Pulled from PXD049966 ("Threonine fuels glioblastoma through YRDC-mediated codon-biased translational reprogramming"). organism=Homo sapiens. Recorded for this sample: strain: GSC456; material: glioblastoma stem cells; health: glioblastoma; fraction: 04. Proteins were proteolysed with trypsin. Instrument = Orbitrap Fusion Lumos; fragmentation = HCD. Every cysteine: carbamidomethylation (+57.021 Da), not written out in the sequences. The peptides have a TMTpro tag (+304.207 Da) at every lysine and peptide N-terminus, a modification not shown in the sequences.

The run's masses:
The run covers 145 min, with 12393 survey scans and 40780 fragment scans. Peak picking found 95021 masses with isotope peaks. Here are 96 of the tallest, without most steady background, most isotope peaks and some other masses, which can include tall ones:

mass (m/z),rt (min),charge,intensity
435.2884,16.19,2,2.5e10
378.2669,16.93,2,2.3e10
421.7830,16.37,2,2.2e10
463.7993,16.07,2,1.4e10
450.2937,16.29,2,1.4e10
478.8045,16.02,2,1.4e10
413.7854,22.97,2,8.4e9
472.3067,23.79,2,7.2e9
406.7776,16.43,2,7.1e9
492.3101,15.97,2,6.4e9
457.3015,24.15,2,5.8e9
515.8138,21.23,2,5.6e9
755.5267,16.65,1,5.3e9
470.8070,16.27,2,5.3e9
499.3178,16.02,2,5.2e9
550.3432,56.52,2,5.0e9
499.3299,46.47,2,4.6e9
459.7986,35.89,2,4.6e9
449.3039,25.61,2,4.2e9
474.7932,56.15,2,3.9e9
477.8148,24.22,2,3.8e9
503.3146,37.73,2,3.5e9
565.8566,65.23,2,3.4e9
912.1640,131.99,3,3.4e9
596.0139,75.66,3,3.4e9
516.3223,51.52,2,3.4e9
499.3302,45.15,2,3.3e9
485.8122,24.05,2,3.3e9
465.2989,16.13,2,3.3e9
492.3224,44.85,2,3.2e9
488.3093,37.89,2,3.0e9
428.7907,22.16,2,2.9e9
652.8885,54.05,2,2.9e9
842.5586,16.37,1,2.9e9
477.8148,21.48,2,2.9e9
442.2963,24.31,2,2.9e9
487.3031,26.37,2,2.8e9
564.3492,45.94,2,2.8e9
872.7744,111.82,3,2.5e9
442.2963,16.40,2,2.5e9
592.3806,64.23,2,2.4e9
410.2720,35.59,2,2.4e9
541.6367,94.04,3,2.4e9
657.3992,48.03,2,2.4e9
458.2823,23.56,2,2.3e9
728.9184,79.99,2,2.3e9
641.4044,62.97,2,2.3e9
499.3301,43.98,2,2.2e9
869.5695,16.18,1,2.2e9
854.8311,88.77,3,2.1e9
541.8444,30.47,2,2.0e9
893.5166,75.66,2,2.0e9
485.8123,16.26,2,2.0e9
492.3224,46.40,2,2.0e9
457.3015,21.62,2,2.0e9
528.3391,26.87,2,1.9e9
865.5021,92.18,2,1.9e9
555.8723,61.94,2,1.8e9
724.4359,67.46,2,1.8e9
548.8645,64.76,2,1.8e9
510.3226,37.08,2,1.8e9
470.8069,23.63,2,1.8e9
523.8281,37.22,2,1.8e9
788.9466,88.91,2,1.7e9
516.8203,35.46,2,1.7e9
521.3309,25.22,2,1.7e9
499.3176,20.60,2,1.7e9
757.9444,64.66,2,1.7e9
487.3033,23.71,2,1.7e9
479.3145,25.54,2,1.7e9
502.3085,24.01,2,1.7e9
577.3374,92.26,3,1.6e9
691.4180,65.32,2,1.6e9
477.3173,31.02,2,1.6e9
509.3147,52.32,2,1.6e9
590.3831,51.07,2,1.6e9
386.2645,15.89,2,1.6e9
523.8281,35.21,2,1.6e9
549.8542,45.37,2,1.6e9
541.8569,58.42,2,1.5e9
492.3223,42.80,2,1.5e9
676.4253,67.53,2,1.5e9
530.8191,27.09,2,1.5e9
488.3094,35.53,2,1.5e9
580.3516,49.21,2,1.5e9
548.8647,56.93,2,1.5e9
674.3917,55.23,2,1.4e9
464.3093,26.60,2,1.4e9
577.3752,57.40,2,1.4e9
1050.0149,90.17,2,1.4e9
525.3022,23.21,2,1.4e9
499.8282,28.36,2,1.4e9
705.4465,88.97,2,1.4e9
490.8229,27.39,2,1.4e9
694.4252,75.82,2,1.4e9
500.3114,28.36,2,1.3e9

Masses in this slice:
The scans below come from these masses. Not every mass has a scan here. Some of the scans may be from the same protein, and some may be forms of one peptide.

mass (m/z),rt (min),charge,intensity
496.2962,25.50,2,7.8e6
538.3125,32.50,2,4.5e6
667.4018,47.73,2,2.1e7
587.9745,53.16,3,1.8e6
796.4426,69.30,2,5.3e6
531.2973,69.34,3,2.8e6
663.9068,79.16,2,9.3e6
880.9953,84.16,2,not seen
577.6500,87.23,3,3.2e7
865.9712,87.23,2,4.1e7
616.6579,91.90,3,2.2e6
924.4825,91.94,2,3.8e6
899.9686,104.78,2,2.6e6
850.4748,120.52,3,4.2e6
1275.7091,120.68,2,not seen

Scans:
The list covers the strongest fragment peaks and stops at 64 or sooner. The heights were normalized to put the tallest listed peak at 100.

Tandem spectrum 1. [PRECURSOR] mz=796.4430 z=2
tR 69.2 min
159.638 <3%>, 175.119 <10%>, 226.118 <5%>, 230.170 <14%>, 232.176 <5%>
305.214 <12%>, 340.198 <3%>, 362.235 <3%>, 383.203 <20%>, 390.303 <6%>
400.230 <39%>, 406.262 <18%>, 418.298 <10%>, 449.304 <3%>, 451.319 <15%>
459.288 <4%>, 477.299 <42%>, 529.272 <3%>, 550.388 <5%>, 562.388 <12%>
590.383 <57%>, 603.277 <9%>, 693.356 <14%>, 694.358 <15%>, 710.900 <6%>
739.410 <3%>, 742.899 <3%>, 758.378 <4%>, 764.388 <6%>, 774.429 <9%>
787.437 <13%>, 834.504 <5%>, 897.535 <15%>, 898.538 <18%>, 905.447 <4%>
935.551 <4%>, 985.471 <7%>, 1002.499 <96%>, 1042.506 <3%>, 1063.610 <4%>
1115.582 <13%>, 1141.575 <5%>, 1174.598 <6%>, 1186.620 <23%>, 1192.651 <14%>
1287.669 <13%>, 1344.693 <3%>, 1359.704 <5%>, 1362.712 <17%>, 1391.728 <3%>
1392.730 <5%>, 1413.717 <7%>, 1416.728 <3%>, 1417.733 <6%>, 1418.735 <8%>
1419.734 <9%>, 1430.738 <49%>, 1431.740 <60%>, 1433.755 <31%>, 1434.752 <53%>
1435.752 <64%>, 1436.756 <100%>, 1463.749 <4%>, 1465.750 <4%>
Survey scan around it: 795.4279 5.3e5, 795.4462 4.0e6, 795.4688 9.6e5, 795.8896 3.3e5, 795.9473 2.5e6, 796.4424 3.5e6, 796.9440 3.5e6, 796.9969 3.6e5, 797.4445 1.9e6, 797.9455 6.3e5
Proposed sequence: TAIPFTQEPQR
Estimated confidence: 0.99
Protein: Cytoplasmic FMR1-interacting protein 2 (CYFIP2, Q96F07)
Matched peaks:
* 175.119 = y1
* 305.214 = intact tag
* 383.203 = y3-NH3
* 400.230 = y3
* 406.262 = b1
* 449.304 = a2
* 459.288 = b2-H2O
* 477.299 = b2
* 529.272 = y4
* 562.388 = a3
* 590.383 = b3
* 603.277 = int. PFTQE
* 758.378 = y6
* 787.437 = prec-H2O++
* 834.504 = b5
* 905.447 = y7
* 935.551 = b6
* 985.471 = y8-NH3
* 1002.499 = y8
* 1063.610 = b7
* 1115.582 = y9
* 1186.620 = y10
* 1192.651 = b8

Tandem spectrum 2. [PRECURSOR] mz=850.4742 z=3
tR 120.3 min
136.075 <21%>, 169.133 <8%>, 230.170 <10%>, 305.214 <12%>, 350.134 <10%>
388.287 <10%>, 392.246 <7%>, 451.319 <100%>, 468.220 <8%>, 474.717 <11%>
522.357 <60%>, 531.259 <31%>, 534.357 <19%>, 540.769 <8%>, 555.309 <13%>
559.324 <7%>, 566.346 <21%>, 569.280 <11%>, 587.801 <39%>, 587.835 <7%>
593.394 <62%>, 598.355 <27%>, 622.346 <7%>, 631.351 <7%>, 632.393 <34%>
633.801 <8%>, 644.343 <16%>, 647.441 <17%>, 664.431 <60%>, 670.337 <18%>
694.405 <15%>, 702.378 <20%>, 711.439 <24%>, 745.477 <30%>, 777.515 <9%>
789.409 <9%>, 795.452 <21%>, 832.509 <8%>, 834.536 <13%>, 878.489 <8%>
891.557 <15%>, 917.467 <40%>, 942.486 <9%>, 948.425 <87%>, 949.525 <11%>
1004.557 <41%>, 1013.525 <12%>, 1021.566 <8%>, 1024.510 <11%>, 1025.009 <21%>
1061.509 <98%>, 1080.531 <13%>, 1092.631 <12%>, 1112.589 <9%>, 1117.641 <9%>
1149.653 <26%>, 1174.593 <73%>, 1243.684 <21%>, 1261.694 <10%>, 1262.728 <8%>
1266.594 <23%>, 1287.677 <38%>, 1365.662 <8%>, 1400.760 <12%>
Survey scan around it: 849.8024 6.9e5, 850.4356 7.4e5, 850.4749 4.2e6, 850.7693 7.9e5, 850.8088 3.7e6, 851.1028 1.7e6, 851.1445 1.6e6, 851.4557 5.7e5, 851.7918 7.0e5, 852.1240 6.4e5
Proposed sequence: SYDYDLIIIGGGSGGLAAAK
Estimated confidence: 0.99
Protein: Thioredoxin reductase 1, cytoplasmic (TXNRD1, Q16881)
Matched peaks:
* 136.075 = imm Y
* 305.214 = intact tag
* 392.246 = b1
* 451.319 = y1
* 522.357 = y2
* 555.309 = b2
* 593.394 = y3
* 664.431 = y4
* 670.337 = b3
* 777.515 = y5
* 834.536 = y6
* 891.557 = y7
* 948.425 = b5
* 1061.509 = b6
* 1092.631 = y10
* 1149.653 = y11
* 1174.593 = b7
* 1262.728 = y12
* 1287.677 = b8
* 1400.760 = b9
Likely co-fragmented peptide: SYFSQYGEVVDCVIM[Oxidation]K [z=3] - y2 598.355, b3 702.378, y3 711.439, b4 789.409, b5 917.467, b6 1080.531, b8 1266.594, b9 1365.662

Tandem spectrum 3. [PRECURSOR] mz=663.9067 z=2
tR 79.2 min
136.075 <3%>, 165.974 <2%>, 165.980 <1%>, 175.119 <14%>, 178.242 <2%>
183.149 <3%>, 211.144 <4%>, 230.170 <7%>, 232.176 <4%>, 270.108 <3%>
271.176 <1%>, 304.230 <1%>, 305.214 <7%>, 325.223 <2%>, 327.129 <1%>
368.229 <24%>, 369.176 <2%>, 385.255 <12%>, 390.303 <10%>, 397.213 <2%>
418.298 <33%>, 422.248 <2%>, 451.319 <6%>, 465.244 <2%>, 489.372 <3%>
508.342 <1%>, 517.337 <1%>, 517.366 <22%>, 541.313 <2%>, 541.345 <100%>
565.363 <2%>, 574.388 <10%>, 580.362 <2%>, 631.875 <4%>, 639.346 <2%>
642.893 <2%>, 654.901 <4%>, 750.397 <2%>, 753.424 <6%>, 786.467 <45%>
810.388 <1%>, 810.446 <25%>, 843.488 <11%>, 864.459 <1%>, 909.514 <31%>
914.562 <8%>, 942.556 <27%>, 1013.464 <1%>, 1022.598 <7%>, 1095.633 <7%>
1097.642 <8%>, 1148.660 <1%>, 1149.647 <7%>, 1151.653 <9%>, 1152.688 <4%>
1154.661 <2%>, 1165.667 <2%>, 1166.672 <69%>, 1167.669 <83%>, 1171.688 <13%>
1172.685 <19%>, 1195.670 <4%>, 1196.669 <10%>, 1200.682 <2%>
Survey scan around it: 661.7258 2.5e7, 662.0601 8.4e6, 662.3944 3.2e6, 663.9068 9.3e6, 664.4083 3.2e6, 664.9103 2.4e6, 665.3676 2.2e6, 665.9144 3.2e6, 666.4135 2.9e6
Proposed sequence: LVGPDGVPLR
Estimated confidence: 0.99
Protein: Glutathione peroxidase 1 (GPX1, P07203)
Matched peaks:
* 175.119 = y1
* 183.149 = int. PL-CO
* 211.144 = int. PL
* 270.108 = int. GPD
* 271.176 = y5++
* 305.214 = intact tag
* 327.129 = int. GPDG
* 368.229 = y3-NH3
* 369.176 = int. VGPD
* 385.255 = y3
* 390.303 = a1
* 397.213 = y8-NH3++
* 418.298 = b1
* 489.372 = a2
* 517.366 = b2
* 541.345 = y5
* 574.388 = b3
* 639.346 = y6-NH3
* 654.901 = prec-H2O++
* 753.424 = y7
* 786.467 = b5
* 810.446 = y8
* 843.488 = b6
* 909.514 = y9
* 914.562 = a7
* 942.556 = b7
* 1152.688 = b9

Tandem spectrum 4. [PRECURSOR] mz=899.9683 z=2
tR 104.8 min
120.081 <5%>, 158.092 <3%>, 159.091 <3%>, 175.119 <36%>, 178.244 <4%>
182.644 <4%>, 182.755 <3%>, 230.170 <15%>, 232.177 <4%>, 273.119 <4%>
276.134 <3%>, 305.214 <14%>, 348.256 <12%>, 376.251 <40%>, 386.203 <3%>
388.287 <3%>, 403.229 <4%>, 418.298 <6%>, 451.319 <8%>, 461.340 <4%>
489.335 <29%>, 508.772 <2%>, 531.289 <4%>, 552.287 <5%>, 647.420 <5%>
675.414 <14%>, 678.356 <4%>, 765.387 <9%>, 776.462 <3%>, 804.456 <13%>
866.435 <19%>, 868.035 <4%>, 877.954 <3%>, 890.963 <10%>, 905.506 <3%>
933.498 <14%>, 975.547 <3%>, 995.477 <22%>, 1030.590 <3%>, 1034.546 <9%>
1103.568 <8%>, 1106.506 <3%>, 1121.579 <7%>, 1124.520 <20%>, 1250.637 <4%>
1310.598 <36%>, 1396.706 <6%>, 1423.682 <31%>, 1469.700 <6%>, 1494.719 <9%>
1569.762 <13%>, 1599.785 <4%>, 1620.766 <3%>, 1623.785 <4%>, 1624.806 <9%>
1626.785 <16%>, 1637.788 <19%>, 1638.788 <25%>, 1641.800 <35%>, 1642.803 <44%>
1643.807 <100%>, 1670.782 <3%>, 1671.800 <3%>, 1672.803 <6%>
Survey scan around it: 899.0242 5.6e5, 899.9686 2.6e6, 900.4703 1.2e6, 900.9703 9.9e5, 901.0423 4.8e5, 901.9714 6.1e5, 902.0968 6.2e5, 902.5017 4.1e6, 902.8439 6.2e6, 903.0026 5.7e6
Proposed sequence: ALWEETSFQLDR
Estimated confidence: 0.99
Protein: Phosphoribosylformylglycinamidine synthase (PFAS, O15067)
Matched peaks:
* 120.081 = imm F
* 158.092 = y1-NH3
* 159.091 = imm W
* 175.119 = y1
* 273.119 = y2-NH3
* 276.134 = int. FQ
* 305.214 = intact tag
* 348.256 = a1
* 376.251 = b1
* 386.203 = y3-NH3
* 403.229 = y3
* 461.340 = a2
* 489.335 = b2
* 531.289 = y4
* 647.420 = a3
* 675.414 = b3
* 678.356 = y5
* 765.387 = y6
* 776.462 = a4
* 804.456 = b4
* 866.435 = y7
* 890.963 = prec-H2O++
* 905.506 = a5
* 933.498 = b5
* 995.477 = y8
* 1034.546 = b6
* 1103.568 = b7-H2O
* 1106.506 = y9-H2O
* 1121.579 = b7
* 1124.520 = y9
* 1250.637 = b8-H2O
* 1310.598 = y10
* 1396.706 = b9
* 1423.682 = y11
* 1624.806 = b11

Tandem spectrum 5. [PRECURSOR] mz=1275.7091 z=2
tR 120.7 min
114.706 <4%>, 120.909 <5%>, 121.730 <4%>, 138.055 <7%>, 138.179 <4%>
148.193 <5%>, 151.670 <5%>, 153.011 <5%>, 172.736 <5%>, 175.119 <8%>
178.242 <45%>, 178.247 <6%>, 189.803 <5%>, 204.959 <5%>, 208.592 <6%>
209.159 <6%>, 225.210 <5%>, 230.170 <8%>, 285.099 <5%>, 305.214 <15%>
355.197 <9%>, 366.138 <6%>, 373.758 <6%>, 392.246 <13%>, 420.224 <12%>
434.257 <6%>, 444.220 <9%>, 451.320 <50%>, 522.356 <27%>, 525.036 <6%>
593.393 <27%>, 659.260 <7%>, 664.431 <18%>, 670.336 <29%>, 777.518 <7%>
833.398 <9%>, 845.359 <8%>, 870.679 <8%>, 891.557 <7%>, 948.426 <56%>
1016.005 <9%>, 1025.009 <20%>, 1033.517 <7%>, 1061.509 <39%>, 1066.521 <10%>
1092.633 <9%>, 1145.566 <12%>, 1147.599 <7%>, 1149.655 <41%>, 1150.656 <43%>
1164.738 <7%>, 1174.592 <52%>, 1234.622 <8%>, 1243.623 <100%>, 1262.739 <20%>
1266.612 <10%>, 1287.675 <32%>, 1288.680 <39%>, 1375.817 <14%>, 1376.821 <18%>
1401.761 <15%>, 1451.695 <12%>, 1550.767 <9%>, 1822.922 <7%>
Proposed sequence: SYDYDLIIIGGGSGGLAAAK selected as M+1
Estimated confidence: 0.99
Protein: Thioredoxin reductase 1, cytoplasmic (TXNRD1, Q16881)
Matched peaks:
* 305.214 = intact tag
* 392.246 = b1
* 451.320 = y1
* 522.356 = y2
* 593.393 = y3
* 664.431 = y4
* 670.336 = b3
* 777.518 = y5
* 833.398 = b4
* 891.557 = y7
* 948.426 = b5
* 1033.517 = a6
* 1061.509 = b6
* 1092.633 = y10
* 1149.655 = y11
* 1150.656 = y11 13C
* 1174.592 = b7
* 1262.739 = y12
* 1287.675 = b8
* 1288.680 = b8 13C
* 1375.817 = y13
* 1376.821 = y13 13C

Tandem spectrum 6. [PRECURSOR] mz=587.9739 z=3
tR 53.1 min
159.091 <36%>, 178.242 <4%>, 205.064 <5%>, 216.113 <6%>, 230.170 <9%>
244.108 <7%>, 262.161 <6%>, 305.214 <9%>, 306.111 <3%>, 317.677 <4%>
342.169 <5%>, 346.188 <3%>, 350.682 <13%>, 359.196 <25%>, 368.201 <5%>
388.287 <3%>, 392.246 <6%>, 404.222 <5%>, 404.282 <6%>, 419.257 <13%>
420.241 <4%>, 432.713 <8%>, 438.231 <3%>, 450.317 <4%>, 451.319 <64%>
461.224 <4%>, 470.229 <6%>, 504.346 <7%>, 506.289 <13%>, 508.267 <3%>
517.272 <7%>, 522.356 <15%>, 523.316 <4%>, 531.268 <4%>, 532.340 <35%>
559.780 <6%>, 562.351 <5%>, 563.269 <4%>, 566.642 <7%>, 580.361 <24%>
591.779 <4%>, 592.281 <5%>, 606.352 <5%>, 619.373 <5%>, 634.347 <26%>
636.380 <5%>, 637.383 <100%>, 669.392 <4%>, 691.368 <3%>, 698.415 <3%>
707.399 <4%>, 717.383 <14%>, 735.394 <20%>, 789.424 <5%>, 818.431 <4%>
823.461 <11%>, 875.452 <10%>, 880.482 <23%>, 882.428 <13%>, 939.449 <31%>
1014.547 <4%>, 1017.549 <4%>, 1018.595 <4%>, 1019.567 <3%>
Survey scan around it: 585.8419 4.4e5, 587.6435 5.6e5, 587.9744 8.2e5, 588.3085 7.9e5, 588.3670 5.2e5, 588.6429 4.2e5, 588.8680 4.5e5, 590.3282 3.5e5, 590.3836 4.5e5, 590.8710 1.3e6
Proposed sequence: SNQTM[Oxidation]GWGEK
Estimated confidence: 0.99
Protein: Mitogen-activated protein kinase kinase kinase kinase 4 (MAP4K4, O95819)
Matched peaks:
* 159.091 = imm W
* 205.064 = int. M[Oxidation]G
* 216.113 = int. GW-CO
* 244.108 = int. GW
* 305.214 = intact tag
* 306.111 = int. TM[Oxidation]G
* 392.246 = b1
* 451.319 = y1
* 506.289 = b2
* 562.351 = y2-H2O
* 566.642 = prec-CH4SO+++
* 580.361 = y2
* 606.352 = a3
* 619.373 = y3-H2O
* 634.347 = b3
* 637.383 = y3
* 707.399 = a4
* 717.383 = b4-H2O
* 735.394 = b4
* 818.431 = b5-CH4SO
* 823.461 = y4
* 875.452 = b6-CH4SO
* 880.482 = y5
* 882.428 = b5
* 939.449 = b6

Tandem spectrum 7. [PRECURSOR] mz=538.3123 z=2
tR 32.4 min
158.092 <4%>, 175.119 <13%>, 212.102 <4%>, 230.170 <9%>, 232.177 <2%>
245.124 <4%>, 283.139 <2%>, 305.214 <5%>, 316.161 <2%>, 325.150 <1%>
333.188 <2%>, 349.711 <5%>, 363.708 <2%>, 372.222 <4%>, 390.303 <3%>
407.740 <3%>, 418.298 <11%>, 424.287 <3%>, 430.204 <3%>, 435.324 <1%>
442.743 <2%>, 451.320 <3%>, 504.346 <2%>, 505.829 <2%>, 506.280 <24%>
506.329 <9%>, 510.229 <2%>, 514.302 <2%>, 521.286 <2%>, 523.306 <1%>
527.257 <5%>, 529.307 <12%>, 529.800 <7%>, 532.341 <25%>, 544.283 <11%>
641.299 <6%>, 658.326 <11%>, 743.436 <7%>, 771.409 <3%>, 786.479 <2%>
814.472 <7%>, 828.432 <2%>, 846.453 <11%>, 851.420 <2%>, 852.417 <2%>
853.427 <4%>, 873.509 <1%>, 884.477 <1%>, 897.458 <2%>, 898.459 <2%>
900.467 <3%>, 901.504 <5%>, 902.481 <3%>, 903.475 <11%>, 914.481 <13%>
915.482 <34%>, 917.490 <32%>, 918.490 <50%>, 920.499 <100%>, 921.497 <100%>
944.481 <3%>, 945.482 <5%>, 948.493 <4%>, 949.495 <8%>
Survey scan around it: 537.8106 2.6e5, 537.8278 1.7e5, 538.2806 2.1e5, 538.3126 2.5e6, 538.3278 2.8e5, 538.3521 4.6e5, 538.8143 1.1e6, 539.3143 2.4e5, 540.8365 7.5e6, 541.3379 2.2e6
Proposed sequence: LNPNASR
Estimated confidence: 0.99
Protein: RNA-binding protein NOB1 (NOB1, Q9ULX3)
Matched peaks:
* 158.092 = y1-NH3
* 175.119 = y1
* 245.124 = y2-NH3
* 283.139 = int. PNA
* 305.214 = intact tag
* 316.161 = y3-NH3
* 333.188 = y3
* 390.303 = a1
* 418.298 = b1
* 430.204 = y4-NH3
* 504.346 = a2
* 527.257 = y5-NH3
* 529.307 = prec-H2O++
* 529.800 = prec-NH3++
* 532.341 = b2
* 544.283 = y5
* 641.299 = y6-NH3
* 658.326 = y6
* 743.436 = b4
* 786.479 = a5
* 814.472 = b5
* 873.509 = a6
* 884.477 = b6-NH3
* 901.504 = b6

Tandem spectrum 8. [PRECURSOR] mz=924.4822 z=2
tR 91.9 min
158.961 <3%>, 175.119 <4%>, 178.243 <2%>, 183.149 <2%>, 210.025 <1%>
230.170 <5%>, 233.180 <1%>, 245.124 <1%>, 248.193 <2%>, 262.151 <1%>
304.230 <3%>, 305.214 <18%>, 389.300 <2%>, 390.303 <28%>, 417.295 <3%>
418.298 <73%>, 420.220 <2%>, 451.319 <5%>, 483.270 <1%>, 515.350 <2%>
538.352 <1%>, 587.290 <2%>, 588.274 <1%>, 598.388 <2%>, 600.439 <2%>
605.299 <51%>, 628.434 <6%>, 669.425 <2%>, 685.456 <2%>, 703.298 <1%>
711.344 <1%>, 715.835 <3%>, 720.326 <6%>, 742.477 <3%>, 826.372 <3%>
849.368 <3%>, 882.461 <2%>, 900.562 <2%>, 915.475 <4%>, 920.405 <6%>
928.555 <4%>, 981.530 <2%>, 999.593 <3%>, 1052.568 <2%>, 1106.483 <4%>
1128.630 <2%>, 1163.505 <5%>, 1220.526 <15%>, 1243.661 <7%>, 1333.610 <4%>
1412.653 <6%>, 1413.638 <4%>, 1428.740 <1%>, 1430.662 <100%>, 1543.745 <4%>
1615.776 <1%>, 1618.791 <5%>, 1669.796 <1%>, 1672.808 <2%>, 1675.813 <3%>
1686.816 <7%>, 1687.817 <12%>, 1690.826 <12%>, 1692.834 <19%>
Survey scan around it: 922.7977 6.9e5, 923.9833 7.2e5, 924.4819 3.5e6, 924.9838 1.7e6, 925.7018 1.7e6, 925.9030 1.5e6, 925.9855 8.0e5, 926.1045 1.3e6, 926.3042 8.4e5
Proposed sequence: LPLGGWAEDGQSASR
Estimated confidence: 0.99
Protein: Autophagy-related protein 9A (ATG9A, Q7Z3C6)
Matched peaks:
* 175.119 = y1
* 245.124 = y2-NH3
* 262.151 = y2
* 305.214 = intact tag
* 390.303 = a1
* 418.298 = b1
* 420.220 = y4
* 515.350 = b2
* 587.290 = y6-H2O
* 588.274 = y6-NH3
* 600.439 = a3
* 605.299 = y6
* 628.434 = b3
* 685.456 = b4
* 703.298 = y7-NH3
* 715.835 = y14++
* 720.326 = y7
* 742.477 = b5
* 849.368 = y8
* 900.562 = a6
* 915.475 = prec-H2O++
* 920.405 = y9
* 928.555 = b6
* 999.593 = b7
* 1106.483 = y10
* 1128.630 = b8
* 1163.505 = y11
* 1220.526 = y12
* 1243.661 = b9
* 1333.610 = y13
* 1412.653 = y14-H2O
* 1413.638 = y14-NH3
* 1428.740 = b11
* 1430.662 = y14

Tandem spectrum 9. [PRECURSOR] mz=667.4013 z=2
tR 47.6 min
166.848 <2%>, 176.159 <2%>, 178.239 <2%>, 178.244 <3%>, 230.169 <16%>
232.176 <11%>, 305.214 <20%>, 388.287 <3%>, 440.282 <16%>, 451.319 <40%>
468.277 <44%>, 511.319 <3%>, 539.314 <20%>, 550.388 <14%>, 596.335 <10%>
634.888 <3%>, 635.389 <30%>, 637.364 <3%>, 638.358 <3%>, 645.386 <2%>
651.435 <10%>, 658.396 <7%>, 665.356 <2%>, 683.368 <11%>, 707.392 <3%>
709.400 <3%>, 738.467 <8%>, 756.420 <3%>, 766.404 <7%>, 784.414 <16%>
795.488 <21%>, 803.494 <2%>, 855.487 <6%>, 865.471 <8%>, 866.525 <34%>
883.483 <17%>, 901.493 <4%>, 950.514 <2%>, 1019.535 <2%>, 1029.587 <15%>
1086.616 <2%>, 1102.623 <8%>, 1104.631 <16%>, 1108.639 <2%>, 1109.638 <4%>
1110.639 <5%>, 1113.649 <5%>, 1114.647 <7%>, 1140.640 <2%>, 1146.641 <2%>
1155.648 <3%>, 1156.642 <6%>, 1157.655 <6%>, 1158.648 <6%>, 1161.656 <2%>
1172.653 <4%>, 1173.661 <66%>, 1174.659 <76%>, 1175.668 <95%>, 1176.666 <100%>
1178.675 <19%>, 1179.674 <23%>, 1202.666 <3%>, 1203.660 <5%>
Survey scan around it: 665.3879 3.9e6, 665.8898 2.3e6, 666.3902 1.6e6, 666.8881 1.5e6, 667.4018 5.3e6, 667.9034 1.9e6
Proposed sequence: YAGSTVK
Estimated confidence: 0.99
Protein: Thioredoxin reductase 1, cytoplasmic (TXNRD1, Q16881)
Matched peaks:
* 305.214 = intact tag
* 440.282 = a1
* 451.319 = y1
* 468.277 = b1
* 511.319 = a2
* 539.314 = b2
* 550.388 = y2
* 596.335 = b3
* 651.435 = y3
* 658.396 = prec-H2O++
* 665.356 = b4-H2O
* 683.368 = b4
* 738.467 = y4
* 756.420 = a5
* 766.404 = b5-H2O
* 784.414 = b5
* 795.488 = y5
* 855.487 = a6
* 865.471 = b6-H2O
* 866.525 = y6
* 883.483 = b6

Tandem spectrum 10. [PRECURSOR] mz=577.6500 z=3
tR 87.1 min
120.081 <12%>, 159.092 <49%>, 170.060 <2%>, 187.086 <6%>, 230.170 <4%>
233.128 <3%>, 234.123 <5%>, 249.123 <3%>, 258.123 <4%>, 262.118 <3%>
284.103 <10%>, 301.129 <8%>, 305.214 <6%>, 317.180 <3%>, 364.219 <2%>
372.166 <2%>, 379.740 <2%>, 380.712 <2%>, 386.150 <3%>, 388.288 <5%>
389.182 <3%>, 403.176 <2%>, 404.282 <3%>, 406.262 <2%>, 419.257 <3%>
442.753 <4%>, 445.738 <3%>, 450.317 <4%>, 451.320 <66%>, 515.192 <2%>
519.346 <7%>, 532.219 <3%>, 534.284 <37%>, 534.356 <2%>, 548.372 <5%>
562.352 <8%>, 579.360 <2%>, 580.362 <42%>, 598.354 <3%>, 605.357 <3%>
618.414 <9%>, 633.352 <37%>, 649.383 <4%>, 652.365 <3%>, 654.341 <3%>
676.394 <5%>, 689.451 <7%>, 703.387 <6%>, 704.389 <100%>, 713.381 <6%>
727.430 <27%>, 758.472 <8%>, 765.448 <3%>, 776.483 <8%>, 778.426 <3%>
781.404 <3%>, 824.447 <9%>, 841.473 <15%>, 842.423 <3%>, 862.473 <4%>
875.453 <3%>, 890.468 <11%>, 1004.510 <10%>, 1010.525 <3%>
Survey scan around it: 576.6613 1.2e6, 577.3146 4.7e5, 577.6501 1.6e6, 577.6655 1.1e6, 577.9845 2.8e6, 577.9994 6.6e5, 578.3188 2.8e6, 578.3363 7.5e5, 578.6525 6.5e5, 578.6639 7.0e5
Proposed sequence: NDVAWNFEK
Estimated confidence: 0.99
Protein: Glutathione peroxidase 1 (GPX1, P07203)
Matched peaks:
* 120.081 = imm F
* 159.092 = imm W
* 234.123 = int. NF-CO
* 258.123 = int. AW
* 262.118 = int. NF
* 301.129 = int. WN
* 305.214 = intact tag
* 364.219 = y3++
* 372.166 = int. AWN
* 419.257 = b1
* 451.320 = y1
* 534.284 = b2
* 562.352 = y2-H2O
* 580.362 = y2
* 605.357 = a3
* 633.352 = b3
* 676.394 = a4
* 704.389 = b4
* 727.430 = y3
* 824.447 = y4-NH3
* 841.473 = y4
* 862.473 = a5
* 890.468 = b5
* 1004.510 = b6
* 1010.525 = y5-NH3

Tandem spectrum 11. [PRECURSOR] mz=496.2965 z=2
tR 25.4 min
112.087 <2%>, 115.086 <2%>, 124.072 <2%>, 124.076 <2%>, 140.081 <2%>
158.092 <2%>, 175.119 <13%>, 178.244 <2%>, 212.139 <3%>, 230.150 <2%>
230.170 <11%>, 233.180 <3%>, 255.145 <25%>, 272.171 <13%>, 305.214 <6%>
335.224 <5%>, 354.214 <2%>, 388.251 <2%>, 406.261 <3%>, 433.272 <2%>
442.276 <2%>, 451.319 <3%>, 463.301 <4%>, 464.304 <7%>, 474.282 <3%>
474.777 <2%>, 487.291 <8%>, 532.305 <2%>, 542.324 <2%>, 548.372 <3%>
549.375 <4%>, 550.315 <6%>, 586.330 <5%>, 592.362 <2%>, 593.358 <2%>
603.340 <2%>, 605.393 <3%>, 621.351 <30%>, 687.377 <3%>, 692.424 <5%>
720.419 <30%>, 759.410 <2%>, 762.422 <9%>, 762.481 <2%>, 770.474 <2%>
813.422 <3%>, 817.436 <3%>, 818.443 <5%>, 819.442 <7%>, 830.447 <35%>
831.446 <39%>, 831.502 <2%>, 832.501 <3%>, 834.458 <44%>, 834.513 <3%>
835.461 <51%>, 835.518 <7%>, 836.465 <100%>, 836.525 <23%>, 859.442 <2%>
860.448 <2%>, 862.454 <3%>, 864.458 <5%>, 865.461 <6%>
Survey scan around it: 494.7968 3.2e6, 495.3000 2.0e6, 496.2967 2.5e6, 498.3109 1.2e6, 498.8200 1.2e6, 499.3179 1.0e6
Proposed sequence: TGSAVPR
Estimated confidence: 0.95
Protein: Thimet oligopeptidase (THOP1, P52888)
Matched peaks:
* 112.087 = imm R-NH3
* 158.092 = y1-NH3
* 175.119 = y1
* 255.145 = y2-NH3
* 272.171 = y2
* 305.214 = intact tag
* 354.214 = y3-NH3
* 406.261 = b1
* 442.276 = y4
* 487.291 = prec-H2O++
* 532.305 = b3-H2O
* 550.315 = b3
* 586.330 = y6
* 593.358 = a4
* 603.340 = b4-H2O
* 621.351 = b4
* 692.424 = a5
* 720.419 = b5

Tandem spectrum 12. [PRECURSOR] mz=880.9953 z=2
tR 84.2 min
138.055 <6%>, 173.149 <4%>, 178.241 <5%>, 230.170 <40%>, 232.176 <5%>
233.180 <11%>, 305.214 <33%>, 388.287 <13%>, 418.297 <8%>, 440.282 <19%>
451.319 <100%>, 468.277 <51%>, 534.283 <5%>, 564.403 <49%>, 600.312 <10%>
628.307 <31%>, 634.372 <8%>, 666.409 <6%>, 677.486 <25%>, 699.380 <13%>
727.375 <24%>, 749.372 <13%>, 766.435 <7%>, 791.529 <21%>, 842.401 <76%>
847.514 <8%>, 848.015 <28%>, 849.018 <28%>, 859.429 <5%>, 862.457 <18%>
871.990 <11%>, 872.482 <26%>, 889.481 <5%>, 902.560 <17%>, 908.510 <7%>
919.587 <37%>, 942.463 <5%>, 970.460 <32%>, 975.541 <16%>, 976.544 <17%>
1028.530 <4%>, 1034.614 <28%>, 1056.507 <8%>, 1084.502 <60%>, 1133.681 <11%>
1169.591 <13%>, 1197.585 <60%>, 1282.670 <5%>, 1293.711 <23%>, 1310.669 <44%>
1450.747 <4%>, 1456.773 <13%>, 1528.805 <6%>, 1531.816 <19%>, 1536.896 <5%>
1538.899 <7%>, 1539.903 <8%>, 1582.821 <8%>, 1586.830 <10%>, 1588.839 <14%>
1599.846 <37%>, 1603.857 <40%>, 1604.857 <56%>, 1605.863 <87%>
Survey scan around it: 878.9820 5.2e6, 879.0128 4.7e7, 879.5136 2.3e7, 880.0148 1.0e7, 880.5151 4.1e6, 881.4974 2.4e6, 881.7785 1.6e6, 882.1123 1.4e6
Proposed sequence: YCVDQNLLK
Estimated confidence: 0.99
Protein: Thimet oligopeptidase (THOP1, P52888)
Matched peaks:
* 305.214 = intact tag
* 440.282 = a1
* 451.319 = y1
* 468.277 = b1
* 564.403 = y2
* 600.312 = a2
* 628.307 = b2
* 677.486 = y3
* 699.380 = a3
* 727.375 = b3
* 791.529 = y4
* 842.401 = b4
* 871.990 = prec-H2O++
* 872.482 = prec-NH3++
* 902.560 = y5-NH3
* 919.587 = y5
* 942.463 = a5
* 970.460 = b5
* 1034.614 = y6
* 1056.507 = a6
* 1084.502 = b6
* 1133.681 = y7
* 1169.591 = a7
* 1197.585 = b7
* 1282.670 = a8
* 1293.711 = y8
* 1310.669 = b8

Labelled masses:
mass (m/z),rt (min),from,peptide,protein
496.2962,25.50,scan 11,TGSAVPR,THOP1
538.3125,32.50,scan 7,LNPNASR,NOB1
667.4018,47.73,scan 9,YAGSTVK,TXNRD1
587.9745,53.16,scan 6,SNQTM[Oxidation]GWGEK,MAP4K4
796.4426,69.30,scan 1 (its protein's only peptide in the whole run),TAIPFTQEPQR,CYFIP2 (rests on one peptide)
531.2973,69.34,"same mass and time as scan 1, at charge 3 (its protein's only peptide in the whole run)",TAIPFTQEPQR,CYFIP2 (rests on one peptide)
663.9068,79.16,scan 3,LVGPDGVPLR,GPX1
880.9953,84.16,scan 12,YCVDQNLLK,THOP1
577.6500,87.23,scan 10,NDVAWNFEK,GPX1
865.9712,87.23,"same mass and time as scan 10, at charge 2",NDVAWNFEK,GPX1
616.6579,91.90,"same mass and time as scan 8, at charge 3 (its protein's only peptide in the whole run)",LPLGGWAEDGQSASR,ATG9A (rests on one peptide)
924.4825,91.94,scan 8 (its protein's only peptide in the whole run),LPLGGWAEDGQSASR,ATG9A (rests on one peptide)
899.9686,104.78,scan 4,ALWEETSFQLDR,PFAS
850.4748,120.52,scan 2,SYDYDLIIIGGGSGGLAAAK,TXNRD1
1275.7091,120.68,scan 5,SYDYDLIIIGGGSGGLAAAK selected as M+1,TXNRD1

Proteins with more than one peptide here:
- Scans 2, 5 and 9: 2 peptides of Thioredoxin reductase 1, cytoplasmic (TXNRD1, Q16881). These scans cover residues 160-179 and 508-514 of its 649 residues.
- Scans 3 and 10: 2 peptides of Glutathione peroxidase 1 (GPX1, P07203). These scans cover residues 158-166 and 168-177 of its 203 residues.
- Scans 11 and 12: 2 peptides of Thimet oligopeptidase (THOP1, P52888). These scans cover residues 349-357 and 527-533 of its 689 residues.